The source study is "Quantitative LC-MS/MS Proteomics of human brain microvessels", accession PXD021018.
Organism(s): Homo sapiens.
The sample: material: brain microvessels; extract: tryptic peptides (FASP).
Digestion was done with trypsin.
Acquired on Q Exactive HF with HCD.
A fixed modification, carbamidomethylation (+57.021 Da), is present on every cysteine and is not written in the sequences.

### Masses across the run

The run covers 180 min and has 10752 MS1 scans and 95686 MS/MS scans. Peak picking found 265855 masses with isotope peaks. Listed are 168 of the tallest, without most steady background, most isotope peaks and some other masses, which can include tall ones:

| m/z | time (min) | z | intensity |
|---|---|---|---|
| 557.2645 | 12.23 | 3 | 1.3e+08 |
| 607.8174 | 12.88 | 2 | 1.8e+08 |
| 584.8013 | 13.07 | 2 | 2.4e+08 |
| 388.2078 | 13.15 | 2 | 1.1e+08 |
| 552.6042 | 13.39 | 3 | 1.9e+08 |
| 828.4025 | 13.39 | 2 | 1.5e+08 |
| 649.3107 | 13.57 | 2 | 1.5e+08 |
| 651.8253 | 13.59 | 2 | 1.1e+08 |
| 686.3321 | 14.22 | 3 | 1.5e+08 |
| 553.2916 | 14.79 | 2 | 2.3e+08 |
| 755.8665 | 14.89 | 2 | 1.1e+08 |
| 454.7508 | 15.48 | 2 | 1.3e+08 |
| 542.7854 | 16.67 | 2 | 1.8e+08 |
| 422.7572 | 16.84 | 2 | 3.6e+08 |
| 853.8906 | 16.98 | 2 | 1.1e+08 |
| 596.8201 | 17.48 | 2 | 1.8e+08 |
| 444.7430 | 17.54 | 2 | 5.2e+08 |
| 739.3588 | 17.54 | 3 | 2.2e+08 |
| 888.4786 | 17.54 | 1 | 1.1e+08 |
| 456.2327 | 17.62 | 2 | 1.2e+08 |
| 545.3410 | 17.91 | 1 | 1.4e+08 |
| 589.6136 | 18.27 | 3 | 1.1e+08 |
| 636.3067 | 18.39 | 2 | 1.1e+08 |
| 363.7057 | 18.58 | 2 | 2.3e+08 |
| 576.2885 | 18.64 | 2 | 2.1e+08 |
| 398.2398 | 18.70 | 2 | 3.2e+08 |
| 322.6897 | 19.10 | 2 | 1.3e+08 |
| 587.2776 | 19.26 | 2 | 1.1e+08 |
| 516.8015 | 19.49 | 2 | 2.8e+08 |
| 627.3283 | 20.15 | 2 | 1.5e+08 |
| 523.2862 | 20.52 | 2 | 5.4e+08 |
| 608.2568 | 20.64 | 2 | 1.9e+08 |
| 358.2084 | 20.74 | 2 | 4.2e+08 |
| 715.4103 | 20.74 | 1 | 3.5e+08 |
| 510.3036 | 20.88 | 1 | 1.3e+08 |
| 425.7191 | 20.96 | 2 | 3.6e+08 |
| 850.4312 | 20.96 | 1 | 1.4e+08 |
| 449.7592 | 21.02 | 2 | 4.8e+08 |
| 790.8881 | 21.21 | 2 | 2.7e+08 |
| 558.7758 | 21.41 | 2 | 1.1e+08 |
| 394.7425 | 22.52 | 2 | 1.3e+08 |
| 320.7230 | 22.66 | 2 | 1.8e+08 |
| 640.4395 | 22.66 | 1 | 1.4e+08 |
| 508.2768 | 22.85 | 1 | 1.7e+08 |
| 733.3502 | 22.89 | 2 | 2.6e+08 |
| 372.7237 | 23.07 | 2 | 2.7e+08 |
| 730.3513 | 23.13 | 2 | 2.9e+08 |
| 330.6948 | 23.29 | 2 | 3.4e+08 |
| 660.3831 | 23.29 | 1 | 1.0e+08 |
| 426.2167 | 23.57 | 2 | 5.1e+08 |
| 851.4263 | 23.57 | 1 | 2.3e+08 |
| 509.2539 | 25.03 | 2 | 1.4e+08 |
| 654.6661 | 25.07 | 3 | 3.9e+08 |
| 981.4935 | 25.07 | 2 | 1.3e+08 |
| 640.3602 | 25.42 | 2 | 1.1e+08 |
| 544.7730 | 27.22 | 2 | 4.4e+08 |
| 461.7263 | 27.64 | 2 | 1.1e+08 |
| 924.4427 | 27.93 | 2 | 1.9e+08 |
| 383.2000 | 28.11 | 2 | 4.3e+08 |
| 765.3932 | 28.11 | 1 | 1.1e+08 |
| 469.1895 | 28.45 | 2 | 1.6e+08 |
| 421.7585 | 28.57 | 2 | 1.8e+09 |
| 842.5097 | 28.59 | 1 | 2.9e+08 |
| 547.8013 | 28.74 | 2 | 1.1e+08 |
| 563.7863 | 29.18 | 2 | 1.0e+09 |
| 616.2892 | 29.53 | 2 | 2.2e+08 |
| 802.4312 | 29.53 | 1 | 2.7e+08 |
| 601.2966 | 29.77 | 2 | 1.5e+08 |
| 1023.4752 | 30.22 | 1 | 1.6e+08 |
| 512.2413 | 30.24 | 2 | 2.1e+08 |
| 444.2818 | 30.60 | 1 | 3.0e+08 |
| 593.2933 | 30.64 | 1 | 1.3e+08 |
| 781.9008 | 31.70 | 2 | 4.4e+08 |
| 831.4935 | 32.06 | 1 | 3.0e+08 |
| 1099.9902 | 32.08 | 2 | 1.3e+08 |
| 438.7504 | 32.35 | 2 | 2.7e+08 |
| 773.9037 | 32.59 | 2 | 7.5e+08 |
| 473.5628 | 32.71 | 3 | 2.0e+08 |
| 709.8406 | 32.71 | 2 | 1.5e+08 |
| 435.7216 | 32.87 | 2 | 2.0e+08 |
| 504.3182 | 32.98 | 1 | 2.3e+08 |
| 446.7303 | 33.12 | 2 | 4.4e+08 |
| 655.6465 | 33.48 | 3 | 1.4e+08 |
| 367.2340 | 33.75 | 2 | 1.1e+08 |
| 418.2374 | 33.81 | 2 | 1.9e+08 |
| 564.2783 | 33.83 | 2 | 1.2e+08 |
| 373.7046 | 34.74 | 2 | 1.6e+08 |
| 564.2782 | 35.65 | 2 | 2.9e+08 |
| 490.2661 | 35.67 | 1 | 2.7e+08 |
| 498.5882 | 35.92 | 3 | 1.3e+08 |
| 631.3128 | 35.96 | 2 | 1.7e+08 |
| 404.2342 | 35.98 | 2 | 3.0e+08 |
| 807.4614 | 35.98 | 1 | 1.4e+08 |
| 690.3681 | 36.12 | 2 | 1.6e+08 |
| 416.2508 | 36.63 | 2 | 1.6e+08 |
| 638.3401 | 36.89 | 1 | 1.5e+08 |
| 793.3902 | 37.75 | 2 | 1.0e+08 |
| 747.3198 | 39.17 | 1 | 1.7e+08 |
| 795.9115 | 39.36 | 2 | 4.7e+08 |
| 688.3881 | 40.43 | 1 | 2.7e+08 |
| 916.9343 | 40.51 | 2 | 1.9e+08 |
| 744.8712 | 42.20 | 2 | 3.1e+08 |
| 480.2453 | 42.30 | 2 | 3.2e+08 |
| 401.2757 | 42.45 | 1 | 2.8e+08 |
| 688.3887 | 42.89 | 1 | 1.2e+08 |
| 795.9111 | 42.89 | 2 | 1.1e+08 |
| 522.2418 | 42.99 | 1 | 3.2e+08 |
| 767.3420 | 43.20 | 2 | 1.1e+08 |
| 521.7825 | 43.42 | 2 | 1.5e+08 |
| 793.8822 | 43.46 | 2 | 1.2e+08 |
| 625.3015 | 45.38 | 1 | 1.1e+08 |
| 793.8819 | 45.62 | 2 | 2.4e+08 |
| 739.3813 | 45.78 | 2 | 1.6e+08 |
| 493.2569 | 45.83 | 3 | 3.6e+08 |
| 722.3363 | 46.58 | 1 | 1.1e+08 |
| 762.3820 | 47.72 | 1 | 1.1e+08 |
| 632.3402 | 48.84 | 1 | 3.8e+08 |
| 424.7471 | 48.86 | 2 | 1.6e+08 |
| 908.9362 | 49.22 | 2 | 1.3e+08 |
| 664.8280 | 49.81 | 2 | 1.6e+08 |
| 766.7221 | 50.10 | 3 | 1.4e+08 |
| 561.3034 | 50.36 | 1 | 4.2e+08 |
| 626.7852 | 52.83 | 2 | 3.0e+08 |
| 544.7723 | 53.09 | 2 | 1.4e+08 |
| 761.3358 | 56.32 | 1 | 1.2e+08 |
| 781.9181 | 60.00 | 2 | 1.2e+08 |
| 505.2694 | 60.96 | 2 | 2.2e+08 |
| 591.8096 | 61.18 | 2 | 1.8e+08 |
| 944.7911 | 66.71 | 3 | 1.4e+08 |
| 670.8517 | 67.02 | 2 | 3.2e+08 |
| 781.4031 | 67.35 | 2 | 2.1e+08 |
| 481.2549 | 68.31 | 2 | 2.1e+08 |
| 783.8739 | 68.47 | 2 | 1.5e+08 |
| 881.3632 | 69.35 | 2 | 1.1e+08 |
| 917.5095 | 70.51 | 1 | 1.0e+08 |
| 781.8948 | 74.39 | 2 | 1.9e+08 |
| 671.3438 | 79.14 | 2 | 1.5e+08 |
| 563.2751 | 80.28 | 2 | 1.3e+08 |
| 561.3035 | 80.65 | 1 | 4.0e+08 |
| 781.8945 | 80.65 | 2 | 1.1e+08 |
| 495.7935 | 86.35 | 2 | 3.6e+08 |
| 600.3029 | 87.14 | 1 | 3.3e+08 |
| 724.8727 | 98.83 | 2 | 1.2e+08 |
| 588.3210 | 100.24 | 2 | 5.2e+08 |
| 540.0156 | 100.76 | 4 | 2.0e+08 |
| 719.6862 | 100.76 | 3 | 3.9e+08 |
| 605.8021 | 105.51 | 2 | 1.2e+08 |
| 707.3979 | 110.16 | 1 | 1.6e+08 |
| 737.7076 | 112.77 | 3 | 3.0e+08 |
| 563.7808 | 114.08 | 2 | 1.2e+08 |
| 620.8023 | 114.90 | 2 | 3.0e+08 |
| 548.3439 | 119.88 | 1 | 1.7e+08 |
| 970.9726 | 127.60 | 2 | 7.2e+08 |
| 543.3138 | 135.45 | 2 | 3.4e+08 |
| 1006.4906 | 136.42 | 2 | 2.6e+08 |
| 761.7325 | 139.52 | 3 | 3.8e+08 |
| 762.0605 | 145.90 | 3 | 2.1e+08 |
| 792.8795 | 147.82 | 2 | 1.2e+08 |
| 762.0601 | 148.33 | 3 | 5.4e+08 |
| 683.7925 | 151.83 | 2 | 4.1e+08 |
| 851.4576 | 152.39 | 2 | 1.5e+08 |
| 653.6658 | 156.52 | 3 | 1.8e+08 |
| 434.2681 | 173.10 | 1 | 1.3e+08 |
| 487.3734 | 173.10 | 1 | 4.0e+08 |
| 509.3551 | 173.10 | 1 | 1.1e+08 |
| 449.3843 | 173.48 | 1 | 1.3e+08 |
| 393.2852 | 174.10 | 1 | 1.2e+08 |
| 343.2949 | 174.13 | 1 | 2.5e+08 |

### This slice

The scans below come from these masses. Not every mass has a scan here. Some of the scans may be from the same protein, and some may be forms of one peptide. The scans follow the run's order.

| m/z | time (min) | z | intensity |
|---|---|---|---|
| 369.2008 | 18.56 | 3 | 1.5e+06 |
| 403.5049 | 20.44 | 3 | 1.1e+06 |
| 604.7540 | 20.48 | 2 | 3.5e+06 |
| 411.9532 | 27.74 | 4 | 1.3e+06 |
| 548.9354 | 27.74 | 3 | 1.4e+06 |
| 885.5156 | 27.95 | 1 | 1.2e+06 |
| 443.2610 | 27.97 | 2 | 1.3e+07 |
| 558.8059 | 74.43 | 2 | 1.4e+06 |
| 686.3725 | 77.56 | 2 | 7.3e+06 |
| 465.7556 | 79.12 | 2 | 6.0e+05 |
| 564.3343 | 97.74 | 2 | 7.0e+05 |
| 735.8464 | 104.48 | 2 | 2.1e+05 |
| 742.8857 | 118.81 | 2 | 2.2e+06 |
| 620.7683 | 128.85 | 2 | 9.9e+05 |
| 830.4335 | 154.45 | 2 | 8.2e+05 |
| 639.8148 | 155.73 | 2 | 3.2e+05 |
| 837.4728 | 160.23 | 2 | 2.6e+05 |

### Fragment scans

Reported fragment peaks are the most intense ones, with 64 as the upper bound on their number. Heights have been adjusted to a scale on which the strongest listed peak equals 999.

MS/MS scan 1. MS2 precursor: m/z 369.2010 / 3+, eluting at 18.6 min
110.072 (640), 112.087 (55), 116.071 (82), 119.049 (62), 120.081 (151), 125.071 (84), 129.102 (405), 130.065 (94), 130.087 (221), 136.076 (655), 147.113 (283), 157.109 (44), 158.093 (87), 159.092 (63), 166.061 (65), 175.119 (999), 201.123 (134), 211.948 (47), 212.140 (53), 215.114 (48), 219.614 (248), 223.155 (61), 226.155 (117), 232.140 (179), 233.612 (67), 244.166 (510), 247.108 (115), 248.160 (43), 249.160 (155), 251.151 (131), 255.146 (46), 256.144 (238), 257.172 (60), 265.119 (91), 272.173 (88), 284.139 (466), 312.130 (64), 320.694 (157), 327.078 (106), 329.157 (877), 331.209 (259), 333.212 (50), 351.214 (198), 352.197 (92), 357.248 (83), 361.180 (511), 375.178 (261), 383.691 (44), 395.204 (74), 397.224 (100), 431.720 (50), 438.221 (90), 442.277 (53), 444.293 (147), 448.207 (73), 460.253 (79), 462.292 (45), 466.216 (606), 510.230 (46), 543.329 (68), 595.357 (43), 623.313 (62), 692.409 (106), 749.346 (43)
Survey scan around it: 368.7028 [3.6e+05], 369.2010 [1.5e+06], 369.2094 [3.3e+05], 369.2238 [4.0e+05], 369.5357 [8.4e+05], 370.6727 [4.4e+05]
Interpretation: RGDHPWIPK [99%]
What each peak is:
ion	m/z
immonium H	110.072
immonium R-NH3	112.087
y1-H2O	129.102
y1-NH3	130.087
y1	147.113
immonium W	159.092
y2-H2O	226.155
b4++	233.612
y2	244.166
b3-NH3	312.130
y5++	320.694
b3	329.157
y3	357.248
b6++	375.178
int PWI	397.224
b7++	431.720
y7-NH3++	438.221
b4-H2O	448.207
b4	466.216
y4	543.329
b6	749.346

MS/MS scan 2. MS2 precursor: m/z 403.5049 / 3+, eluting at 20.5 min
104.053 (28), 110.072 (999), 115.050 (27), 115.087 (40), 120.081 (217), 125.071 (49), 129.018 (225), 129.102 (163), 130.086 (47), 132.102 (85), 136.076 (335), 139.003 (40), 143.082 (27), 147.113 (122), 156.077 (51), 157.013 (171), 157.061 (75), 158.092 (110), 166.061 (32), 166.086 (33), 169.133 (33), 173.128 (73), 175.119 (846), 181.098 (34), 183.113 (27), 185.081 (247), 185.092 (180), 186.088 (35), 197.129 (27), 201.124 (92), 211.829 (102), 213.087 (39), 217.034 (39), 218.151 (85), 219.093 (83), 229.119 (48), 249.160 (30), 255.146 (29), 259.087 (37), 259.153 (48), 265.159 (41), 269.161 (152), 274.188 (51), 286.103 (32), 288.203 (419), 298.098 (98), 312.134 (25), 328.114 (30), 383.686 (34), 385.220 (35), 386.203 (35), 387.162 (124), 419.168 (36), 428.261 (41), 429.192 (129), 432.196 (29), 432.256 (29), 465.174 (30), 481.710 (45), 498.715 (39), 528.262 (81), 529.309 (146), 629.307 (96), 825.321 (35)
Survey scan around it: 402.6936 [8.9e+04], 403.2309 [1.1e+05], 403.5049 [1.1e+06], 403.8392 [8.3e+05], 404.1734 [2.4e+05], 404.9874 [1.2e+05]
Interpretation: DPDDHTVCHL [99%]
What each peak is:
ion	m/z
immonium H	110.072
y1	132.102
a2	185.092
b2	213.087
y2	269.161
b3	328.114
y6++	383.686
y3	429.192
y7-H2O++	432.196
int PDDH	465.174
y8++	498.715
y4	528.262
y5	629.307

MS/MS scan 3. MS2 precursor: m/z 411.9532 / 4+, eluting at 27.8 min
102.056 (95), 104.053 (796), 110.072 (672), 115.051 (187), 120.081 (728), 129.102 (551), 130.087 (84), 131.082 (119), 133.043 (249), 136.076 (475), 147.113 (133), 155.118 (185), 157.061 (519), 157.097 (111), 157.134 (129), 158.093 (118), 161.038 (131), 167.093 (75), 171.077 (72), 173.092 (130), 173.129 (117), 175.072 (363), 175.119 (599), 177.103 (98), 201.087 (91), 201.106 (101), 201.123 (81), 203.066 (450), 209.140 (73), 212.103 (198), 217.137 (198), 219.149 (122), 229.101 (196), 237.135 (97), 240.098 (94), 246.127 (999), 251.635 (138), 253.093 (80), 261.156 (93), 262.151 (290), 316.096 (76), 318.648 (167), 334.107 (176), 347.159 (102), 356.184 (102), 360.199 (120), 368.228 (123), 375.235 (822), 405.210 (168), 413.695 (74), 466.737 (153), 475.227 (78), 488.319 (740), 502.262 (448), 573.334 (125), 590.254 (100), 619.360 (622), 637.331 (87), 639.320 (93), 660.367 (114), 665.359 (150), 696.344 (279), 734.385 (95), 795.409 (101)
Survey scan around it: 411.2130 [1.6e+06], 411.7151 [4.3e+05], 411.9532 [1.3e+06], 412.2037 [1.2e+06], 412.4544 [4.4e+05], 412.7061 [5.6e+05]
Interpretation: CLPNLDHVGHPTER [99%]
What each peak is:
ion	m/z
immonium E	102.056
immonium H	110.072
a1	133.043
y1-NH3	158.093
y1	175.119
a2	246.127
y4++	251.635
y3	405.210
y8++	466.737
b8++	475.227
y4	502.262
y5	639.320
y6	696.344
y7	795.409

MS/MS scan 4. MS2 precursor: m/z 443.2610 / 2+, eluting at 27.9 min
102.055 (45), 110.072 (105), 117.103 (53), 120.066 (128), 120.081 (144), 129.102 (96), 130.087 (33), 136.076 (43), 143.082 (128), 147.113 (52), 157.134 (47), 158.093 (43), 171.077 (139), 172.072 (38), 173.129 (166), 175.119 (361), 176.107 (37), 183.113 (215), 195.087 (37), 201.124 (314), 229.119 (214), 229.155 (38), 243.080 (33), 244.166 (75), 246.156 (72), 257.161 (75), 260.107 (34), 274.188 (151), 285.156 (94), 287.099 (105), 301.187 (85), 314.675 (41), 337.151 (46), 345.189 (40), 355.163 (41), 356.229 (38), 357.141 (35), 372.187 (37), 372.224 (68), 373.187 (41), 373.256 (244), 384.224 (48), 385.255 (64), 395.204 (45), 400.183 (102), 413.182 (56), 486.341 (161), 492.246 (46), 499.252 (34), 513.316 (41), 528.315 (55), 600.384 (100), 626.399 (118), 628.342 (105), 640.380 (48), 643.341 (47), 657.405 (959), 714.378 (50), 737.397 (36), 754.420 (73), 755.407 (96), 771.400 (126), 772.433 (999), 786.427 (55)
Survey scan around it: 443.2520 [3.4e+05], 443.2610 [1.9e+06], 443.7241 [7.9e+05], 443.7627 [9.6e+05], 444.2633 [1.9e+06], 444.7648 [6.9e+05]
Interpretation: IDGNLVVR [99%]
What each peak is:
ion	m/z
y1-NH3	158.093
int GN	172.072
y1	175.119
a2	201.124
b2	229.119
y2-NH3	257.161
y2	274.188
int GNL	285.156
int DGN	287.099
y3-NH3	356.229
a4	372.187
y3	373.256
int GNLV	384.224
b4	400.183
y4	486.341
y5	600.384
y6-NH3	640.380
y6	657.405
y7-H2O	754.420
y7-NH3	755.407
y7	772.433

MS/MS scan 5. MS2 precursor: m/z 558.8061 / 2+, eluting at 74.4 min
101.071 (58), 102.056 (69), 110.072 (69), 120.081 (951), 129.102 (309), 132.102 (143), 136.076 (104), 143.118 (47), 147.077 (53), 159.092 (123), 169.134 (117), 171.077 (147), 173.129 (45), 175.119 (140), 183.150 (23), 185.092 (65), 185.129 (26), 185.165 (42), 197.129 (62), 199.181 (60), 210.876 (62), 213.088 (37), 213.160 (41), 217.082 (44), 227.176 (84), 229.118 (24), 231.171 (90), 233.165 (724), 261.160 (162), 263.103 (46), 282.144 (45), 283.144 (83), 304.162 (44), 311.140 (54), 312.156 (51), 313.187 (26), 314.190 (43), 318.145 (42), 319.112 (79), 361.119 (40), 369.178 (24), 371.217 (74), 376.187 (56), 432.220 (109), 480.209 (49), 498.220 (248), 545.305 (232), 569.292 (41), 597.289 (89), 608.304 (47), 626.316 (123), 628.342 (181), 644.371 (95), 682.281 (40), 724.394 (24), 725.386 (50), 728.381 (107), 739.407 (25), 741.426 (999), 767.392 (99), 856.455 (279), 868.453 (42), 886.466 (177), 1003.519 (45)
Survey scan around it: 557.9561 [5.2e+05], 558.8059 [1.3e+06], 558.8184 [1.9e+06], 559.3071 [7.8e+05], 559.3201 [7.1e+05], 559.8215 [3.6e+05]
Interpretation: LFDPVIQER [99%]
What each peak is:
ion	m/z
immonium Q	101.071
immonium E	102.056
immonium F	120.081
int PV-CO	169.134
y1	175.119
int DP-CO	185.092
int VI-CO	185.165
int PV	197.129
int DP	213.088
int VI	213.160
a2	233.165
b2	261.160
int FD	263.103
y2	304.162
int DPV	312.156
y6++	371.217
b3	376.187
y3	432.220
y4	545.305
y5	644.371
y6-NH3	724.394
y6	741.426
y7	856.455
y8	1003.519

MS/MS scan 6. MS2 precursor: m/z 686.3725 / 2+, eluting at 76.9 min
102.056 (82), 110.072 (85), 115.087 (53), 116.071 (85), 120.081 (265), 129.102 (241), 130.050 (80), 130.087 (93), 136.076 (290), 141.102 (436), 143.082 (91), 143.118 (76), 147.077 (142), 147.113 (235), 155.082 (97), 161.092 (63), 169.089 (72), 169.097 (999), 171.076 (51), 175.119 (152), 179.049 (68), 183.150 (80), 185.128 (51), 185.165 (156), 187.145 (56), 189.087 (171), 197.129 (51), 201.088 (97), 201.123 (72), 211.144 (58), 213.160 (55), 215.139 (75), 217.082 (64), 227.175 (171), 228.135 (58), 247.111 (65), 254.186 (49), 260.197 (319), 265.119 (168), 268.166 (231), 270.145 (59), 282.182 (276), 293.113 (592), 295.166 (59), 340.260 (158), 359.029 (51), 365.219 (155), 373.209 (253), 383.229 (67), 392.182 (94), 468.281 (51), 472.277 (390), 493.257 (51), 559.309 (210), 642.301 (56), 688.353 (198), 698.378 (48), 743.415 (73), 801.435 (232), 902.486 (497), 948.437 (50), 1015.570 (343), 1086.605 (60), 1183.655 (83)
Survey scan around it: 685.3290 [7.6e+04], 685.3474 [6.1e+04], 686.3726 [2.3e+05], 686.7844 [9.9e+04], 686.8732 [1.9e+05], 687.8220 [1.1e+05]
Interpretation: STPAITLESPDIK [99%]
What each peak is:
ion	m/z
immonium E	102.056
y1-H2O	129.102
y1-NH3	130.087
y1	147.113
a2	161.092
b2-H2O	171.076
b2	189.087
y2	260.197
int TPA	270.145
int PAI	282.182
int TPAI	383.229
y4	472.277
y5	559.309
y6	688.353
y7	801.435
y8	902.486
y9	1015.570
y10	1086.605
y11	1183.655

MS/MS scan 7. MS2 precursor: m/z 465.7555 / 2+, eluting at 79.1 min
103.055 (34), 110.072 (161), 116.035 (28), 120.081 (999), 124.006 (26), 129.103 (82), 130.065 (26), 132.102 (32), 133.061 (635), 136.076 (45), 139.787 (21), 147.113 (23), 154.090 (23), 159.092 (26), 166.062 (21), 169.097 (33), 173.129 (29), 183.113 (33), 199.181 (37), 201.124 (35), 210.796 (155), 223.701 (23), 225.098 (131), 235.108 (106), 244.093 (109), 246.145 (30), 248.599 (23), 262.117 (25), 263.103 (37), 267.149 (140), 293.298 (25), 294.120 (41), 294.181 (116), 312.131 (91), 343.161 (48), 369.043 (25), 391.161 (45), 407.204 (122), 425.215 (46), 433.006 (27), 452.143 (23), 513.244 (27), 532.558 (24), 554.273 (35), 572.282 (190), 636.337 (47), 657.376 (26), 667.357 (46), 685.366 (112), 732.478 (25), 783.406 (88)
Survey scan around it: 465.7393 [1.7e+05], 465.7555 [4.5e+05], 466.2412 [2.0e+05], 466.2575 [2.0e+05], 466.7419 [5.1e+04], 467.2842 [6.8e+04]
Interpretation: SHSIFLIN [99%]
What each peak is:
ion	m/z
immonium H	110.072
y1-NH3	116.035
immonium F	120.081
y1	133.061
int SI-CO	173.129
int SI-H2O	183.113
int SI	201.124
b2	225.098
y2	246.145
b3-H2O	294.120
b3	312.131
b4-H2O	407.204
b4	425.215
b5-H2O	554.273
b5	572.282
a6	657.376
b6-H2O	667.357
b6	685.366

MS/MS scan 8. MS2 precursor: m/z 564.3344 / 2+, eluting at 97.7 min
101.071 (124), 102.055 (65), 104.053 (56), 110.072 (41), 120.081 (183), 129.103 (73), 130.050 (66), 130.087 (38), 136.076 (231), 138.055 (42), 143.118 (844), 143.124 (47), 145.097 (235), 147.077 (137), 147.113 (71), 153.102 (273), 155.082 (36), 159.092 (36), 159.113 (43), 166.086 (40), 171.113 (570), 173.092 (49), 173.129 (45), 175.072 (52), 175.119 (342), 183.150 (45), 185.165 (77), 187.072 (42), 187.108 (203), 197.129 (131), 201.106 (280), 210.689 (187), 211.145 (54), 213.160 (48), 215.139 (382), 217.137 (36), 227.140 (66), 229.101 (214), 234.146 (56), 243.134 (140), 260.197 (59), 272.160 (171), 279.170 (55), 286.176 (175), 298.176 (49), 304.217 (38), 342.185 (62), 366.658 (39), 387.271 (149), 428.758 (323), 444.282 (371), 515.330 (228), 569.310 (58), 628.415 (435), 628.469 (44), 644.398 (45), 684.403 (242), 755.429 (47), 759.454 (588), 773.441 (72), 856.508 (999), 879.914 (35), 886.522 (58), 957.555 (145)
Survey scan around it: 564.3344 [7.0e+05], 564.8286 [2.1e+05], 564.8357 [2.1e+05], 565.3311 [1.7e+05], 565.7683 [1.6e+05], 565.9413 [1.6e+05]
Interpretation: GITPMLQVIR [99%]
What each peak is:
ion	m/z
immonium Q	101.071
immonium M	104.053
a2	143.118
b2-H2O	153.102
b2	171.113
y1	175.119
int VI-CO	185.165
int IT-H2O	197.129
int PM-CO	201.106
int VI	213.160
int IT	215.139
int PM	229.101
b3	272.160
int PML	342.185
y3	387.271
y7++	428.758
y4	515.330
int PMLQV	569.310
y5	628.415
y6	759.454
y7	856.508
y8	957.555

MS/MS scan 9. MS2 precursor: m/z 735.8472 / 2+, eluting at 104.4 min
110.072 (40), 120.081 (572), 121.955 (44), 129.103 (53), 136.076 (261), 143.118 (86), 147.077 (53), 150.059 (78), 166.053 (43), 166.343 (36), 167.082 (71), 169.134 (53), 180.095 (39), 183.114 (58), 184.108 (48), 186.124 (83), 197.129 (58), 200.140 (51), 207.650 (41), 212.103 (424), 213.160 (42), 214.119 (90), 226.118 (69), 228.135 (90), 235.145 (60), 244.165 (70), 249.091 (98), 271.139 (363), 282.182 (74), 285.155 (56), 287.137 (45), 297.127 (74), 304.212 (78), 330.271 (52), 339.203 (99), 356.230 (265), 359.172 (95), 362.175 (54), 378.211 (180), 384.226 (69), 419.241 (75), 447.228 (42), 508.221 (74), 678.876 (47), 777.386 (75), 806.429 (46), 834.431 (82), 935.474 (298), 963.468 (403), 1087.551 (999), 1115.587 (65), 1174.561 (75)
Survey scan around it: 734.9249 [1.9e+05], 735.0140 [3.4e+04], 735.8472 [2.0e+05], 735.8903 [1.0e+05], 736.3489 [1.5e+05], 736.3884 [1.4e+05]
Interpretation: YVRPGGGFEPNFM [70%]; or something unlisted [30%]
What each peak is:
ion	m/z
immonium F	120.081
immonium Y	136.076
y1	150.059
int PGG	212.103
a2	235.145
y2	297.127
int PNF	359.172
b3	419.241
y4	508.221
a8	806.429
b8	834.431
a9	935.474
b9	963.468
b11	1174.561

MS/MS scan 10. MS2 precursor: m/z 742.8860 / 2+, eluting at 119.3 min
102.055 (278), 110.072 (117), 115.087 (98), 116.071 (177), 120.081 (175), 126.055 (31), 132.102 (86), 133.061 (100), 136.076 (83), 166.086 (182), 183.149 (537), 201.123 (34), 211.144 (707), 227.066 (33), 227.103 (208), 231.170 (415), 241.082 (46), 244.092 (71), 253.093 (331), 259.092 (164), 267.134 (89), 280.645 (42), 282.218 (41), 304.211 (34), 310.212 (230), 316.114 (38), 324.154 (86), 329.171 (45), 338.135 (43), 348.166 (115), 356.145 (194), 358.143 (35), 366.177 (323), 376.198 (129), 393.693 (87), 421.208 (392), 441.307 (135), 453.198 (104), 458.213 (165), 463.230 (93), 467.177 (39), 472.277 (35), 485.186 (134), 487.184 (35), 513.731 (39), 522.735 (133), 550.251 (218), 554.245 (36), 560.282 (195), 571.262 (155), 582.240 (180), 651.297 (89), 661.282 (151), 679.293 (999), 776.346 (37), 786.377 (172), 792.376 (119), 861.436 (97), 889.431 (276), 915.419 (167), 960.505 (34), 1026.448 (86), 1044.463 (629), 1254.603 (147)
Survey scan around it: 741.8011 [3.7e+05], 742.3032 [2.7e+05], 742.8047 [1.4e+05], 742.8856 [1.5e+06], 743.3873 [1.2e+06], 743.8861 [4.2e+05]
Interpretation: DHLPPPEEEPLVL [99%]
What each peak is:
ion	m/z
immonium E	102.055
immonium H	110.072
y1	132.102
y2	231.170
b2	253.093
int PLV	310.212
int PPE	324.154
b6++	329.171
int PEE-H2O	338.135
b3-H2O	348.166
int PEE	356.145
b3	366.177
b7++	393.693
int PPPE	421.208
y4	441.307
int PPEE	453.198
b8++	458.213
b4	463.230
int PEEE	485.186
b9-H2O++	513.731
b9++	522.735
int PPPEE	550.251
b5	560.282
b10++	571.262
int PPEEE	582.240
int PPPEEE	679.293
b7	786.377
b8	915.419
b9-H2O	1026.448
b9	1044.463
b11	1254.603

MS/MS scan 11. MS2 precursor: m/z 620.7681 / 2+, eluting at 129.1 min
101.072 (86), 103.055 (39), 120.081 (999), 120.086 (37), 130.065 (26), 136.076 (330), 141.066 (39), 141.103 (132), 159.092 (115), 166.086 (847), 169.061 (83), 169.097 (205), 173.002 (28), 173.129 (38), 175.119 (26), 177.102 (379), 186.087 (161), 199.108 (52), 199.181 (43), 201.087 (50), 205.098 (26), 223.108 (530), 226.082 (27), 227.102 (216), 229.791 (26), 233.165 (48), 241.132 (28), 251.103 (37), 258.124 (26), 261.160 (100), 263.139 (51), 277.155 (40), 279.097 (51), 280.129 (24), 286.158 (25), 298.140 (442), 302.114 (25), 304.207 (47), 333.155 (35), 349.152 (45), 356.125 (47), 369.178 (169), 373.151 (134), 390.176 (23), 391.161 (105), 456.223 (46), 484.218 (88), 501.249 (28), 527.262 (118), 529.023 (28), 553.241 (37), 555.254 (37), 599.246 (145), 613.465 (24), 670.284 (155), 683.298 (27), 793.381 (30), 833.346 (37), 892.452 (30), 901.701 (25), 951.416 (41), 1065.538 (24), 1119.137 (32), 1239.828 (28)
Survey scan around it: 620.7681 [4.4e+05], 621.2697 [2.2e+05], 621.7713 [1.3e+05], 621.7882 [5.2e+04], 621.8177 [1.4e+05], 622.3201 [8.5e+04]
Interpretation: APEAWDYGQGF [99%]
What each peak is:
ion	m/z
immonium Q	101.072
immonium F	120.081
immonium Y	136.076
a2	141.103
immonium W	159.092
y1	166.086
b2	169.097
int GQ	186.087
int PE-CO	199.108
int EA	201.087
y2-H2O	205.098
y2	223.108
int PE	227.102
int DY-CO	251.103
int AW	258.124
int DY	279.097
b3-H2O	280.129
b3	298.140
int WD	302.114
y3-H2O	333.155
int YGQ	349.152
b4	369.178
int AWD	373.151
y4-H2O	390.176
y4-NH3	391.161
int PEAW	484.218
a5	527.262
b5	555.254
int PEAWD	599.246
b6	670.284
b7	833.346

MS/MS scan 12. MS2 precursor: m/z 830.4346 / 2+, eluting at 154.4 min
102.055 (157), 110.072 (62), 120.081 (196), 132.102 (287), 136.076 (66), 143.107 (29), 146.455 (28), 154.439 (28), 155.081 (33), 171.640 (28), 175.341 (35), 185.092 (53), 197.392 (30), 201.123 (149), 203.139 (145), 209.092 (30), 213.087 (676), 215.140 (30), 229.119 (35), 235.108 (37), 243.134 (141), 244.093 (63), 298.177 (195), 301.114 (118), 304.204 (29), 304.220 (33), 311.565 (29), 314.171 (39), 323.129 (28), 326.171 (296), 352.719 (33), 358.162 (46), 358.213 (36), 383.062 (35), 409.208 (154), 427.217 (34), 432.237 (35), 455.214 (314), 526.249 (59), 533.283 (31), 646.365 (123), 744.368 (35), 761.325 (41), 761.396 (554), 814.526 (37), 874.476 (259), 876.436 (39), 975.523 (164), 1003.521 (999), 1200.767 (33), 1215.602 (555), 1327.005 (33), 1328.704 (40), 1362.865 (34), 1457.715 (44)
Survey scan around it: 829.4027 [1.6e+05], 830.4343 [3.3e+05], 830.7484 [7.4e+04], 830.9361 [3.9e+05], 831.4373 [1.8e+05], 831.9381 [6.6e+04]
Interpretation: RFQTIDIEPDIEAL [99%]
What each peak is:
ion	m/z
immonium E	102.055
immonium F	120.081
y1	132.102
int PD-CO	185.092
int ID-CO	201.123
y2	203.139
int PD	213.087
int TI	215.140
int ID	229.119
int IE	243.134
y3-H2O	314.171
int PDI	326.171
int DIE	358.162
b3	432.237
int DIEP	455.214
int PDIEA	526.249
b4	533.283
b5	646.365
b6-NH3	744.368
b6	761.396
b7	874.476
a8	975.523
b8	1003.521
b10	1215.602
b12	1457.715

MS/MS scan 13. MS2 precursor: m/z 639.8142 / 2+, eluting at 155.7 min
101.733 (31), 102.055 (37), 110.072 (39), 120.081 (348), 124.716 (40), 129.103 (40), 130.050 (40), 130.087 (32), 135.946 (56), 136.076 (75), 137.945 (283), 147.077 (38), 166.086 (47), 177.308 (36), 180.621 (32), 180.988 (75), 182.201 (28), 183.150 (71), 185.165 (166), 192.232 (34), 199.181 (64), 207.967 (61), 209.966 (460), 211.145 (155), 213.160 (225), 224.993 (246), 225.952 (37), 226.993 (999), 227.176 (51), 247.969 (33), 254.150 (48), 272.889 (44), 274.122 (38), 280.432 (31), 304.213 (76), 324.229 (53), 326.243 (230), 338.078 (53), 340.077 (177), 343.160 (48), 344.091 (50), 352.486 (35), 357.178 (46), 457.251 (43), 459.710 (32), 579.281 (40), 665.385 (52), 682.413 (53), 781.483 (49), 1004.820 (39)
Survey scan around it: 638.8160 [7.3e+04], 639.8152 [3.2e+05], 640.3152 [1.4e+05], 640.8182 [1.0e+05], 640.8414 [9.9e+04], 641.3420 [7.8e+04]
Interpretation: VLLIENVASLUG [99%]
What each peak is:
ion	m/z
immonium E	102.055
a2	185.165
b2	213.160
y2	226.993
b3	326.243
y3	340.077
int ENV	343.160
int IEN	357.178
b6-NH3	665.385
b6	682.413
b7	781.483

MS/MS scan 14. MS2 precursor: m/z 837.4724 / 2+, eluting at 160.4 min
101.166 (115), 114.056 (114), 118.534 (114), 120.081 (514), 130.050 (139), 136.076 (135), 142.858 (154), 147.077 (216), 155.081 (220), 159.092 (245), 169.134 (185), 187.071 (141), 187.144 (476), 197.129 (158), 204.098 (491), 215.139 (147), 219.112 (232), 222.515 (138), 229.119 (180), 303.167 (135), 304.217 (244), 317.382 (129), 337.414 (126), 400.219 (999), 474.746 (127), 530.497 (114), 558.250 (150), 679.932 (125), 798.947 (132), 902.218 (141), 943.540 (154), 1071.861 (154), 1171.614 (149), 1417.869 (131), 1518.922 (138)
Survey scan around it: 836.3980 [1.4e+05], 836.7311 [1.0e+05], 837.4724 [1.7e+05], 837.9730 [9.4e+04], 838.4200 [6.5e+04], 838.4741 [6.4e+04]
Interpretation: FALPSPQHILGLPVGQ [75%]; or something unlisted [25%]
What each peak is:
ion	m/z
immonium F	120.081
y1-NH3	130.050
y1	147.077
y2-NH3	187.071
y2	204.098
b2	219.112
y3	303.167
y4	400.219

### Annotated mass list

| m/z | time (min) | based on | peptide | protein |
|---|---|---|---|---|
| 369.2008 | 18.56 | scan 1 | RGDHPWIPK | MAP6 |
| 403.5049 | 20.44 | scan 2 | DPDDHTVCHL | CYB5R3 |
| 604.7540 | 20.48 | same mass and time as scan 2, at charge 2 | DPDDHTVCHL | CYB5R3 |
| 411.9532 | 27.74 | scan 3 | CLPNLDHVGHPTER | CYB5R3 |
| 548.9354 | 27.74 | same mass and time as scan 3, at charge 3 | CLPNLDHVGHPTER | CYB5R3 |
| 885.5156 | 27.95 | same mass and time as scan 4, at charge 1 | IDGNLVVR | CYB5R3 |
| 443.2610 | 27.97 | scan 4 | IDGNLVVR | CYB5R3 |
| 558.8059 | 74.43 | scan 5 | LFDPVIQER | CKMT1A |
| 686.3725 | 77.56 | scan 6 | STPAITLESPDIK | CYB5R3 |
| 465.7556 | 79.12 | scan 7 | SHSIFLIN | KIF5B (or a close relative) |
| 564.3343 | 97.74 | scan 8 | GITPMLQVIR | CYB5R3 |
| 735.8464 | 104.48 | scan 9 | YVRPGGGFEPNFM (uncertain) | GPX1, if the peptide is right |
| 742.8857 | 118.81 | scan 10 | DHLPPPEEEPLVL | CYB5R3 |
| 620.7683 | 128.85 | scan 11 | APEAWDYGQGF | CYB5R3 |
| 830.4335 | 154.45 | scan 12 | RFQTIDIEPDIEAL | GPX1 |
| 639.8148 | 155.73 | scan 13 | VLLIENVASLUG | GPX1 |
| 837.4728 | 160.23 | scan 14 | FALPSPQHILGLPVGQ (uncertain) | CYB5R3, if the peptide is right |

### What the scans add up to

- Scans 2, 3, 4, 6, 8, 10 and 11: 7 peptides of NADH-cytochrome b5 reductase 3 (CYB5R3, P00387). These scans cover residues 30-42, 85-92, 183-192, 197-206, 242-252, 260-272 and 284-297 of its 301 residues. Scan 14 may belong here too.
- Scans 12 and 13: 2 peptides of Glutathione peroxidase 1 (GPX1, P07203). These scans cover residues 39-50 and 182-195 of its 203 residues. Scan 9 may belong here too.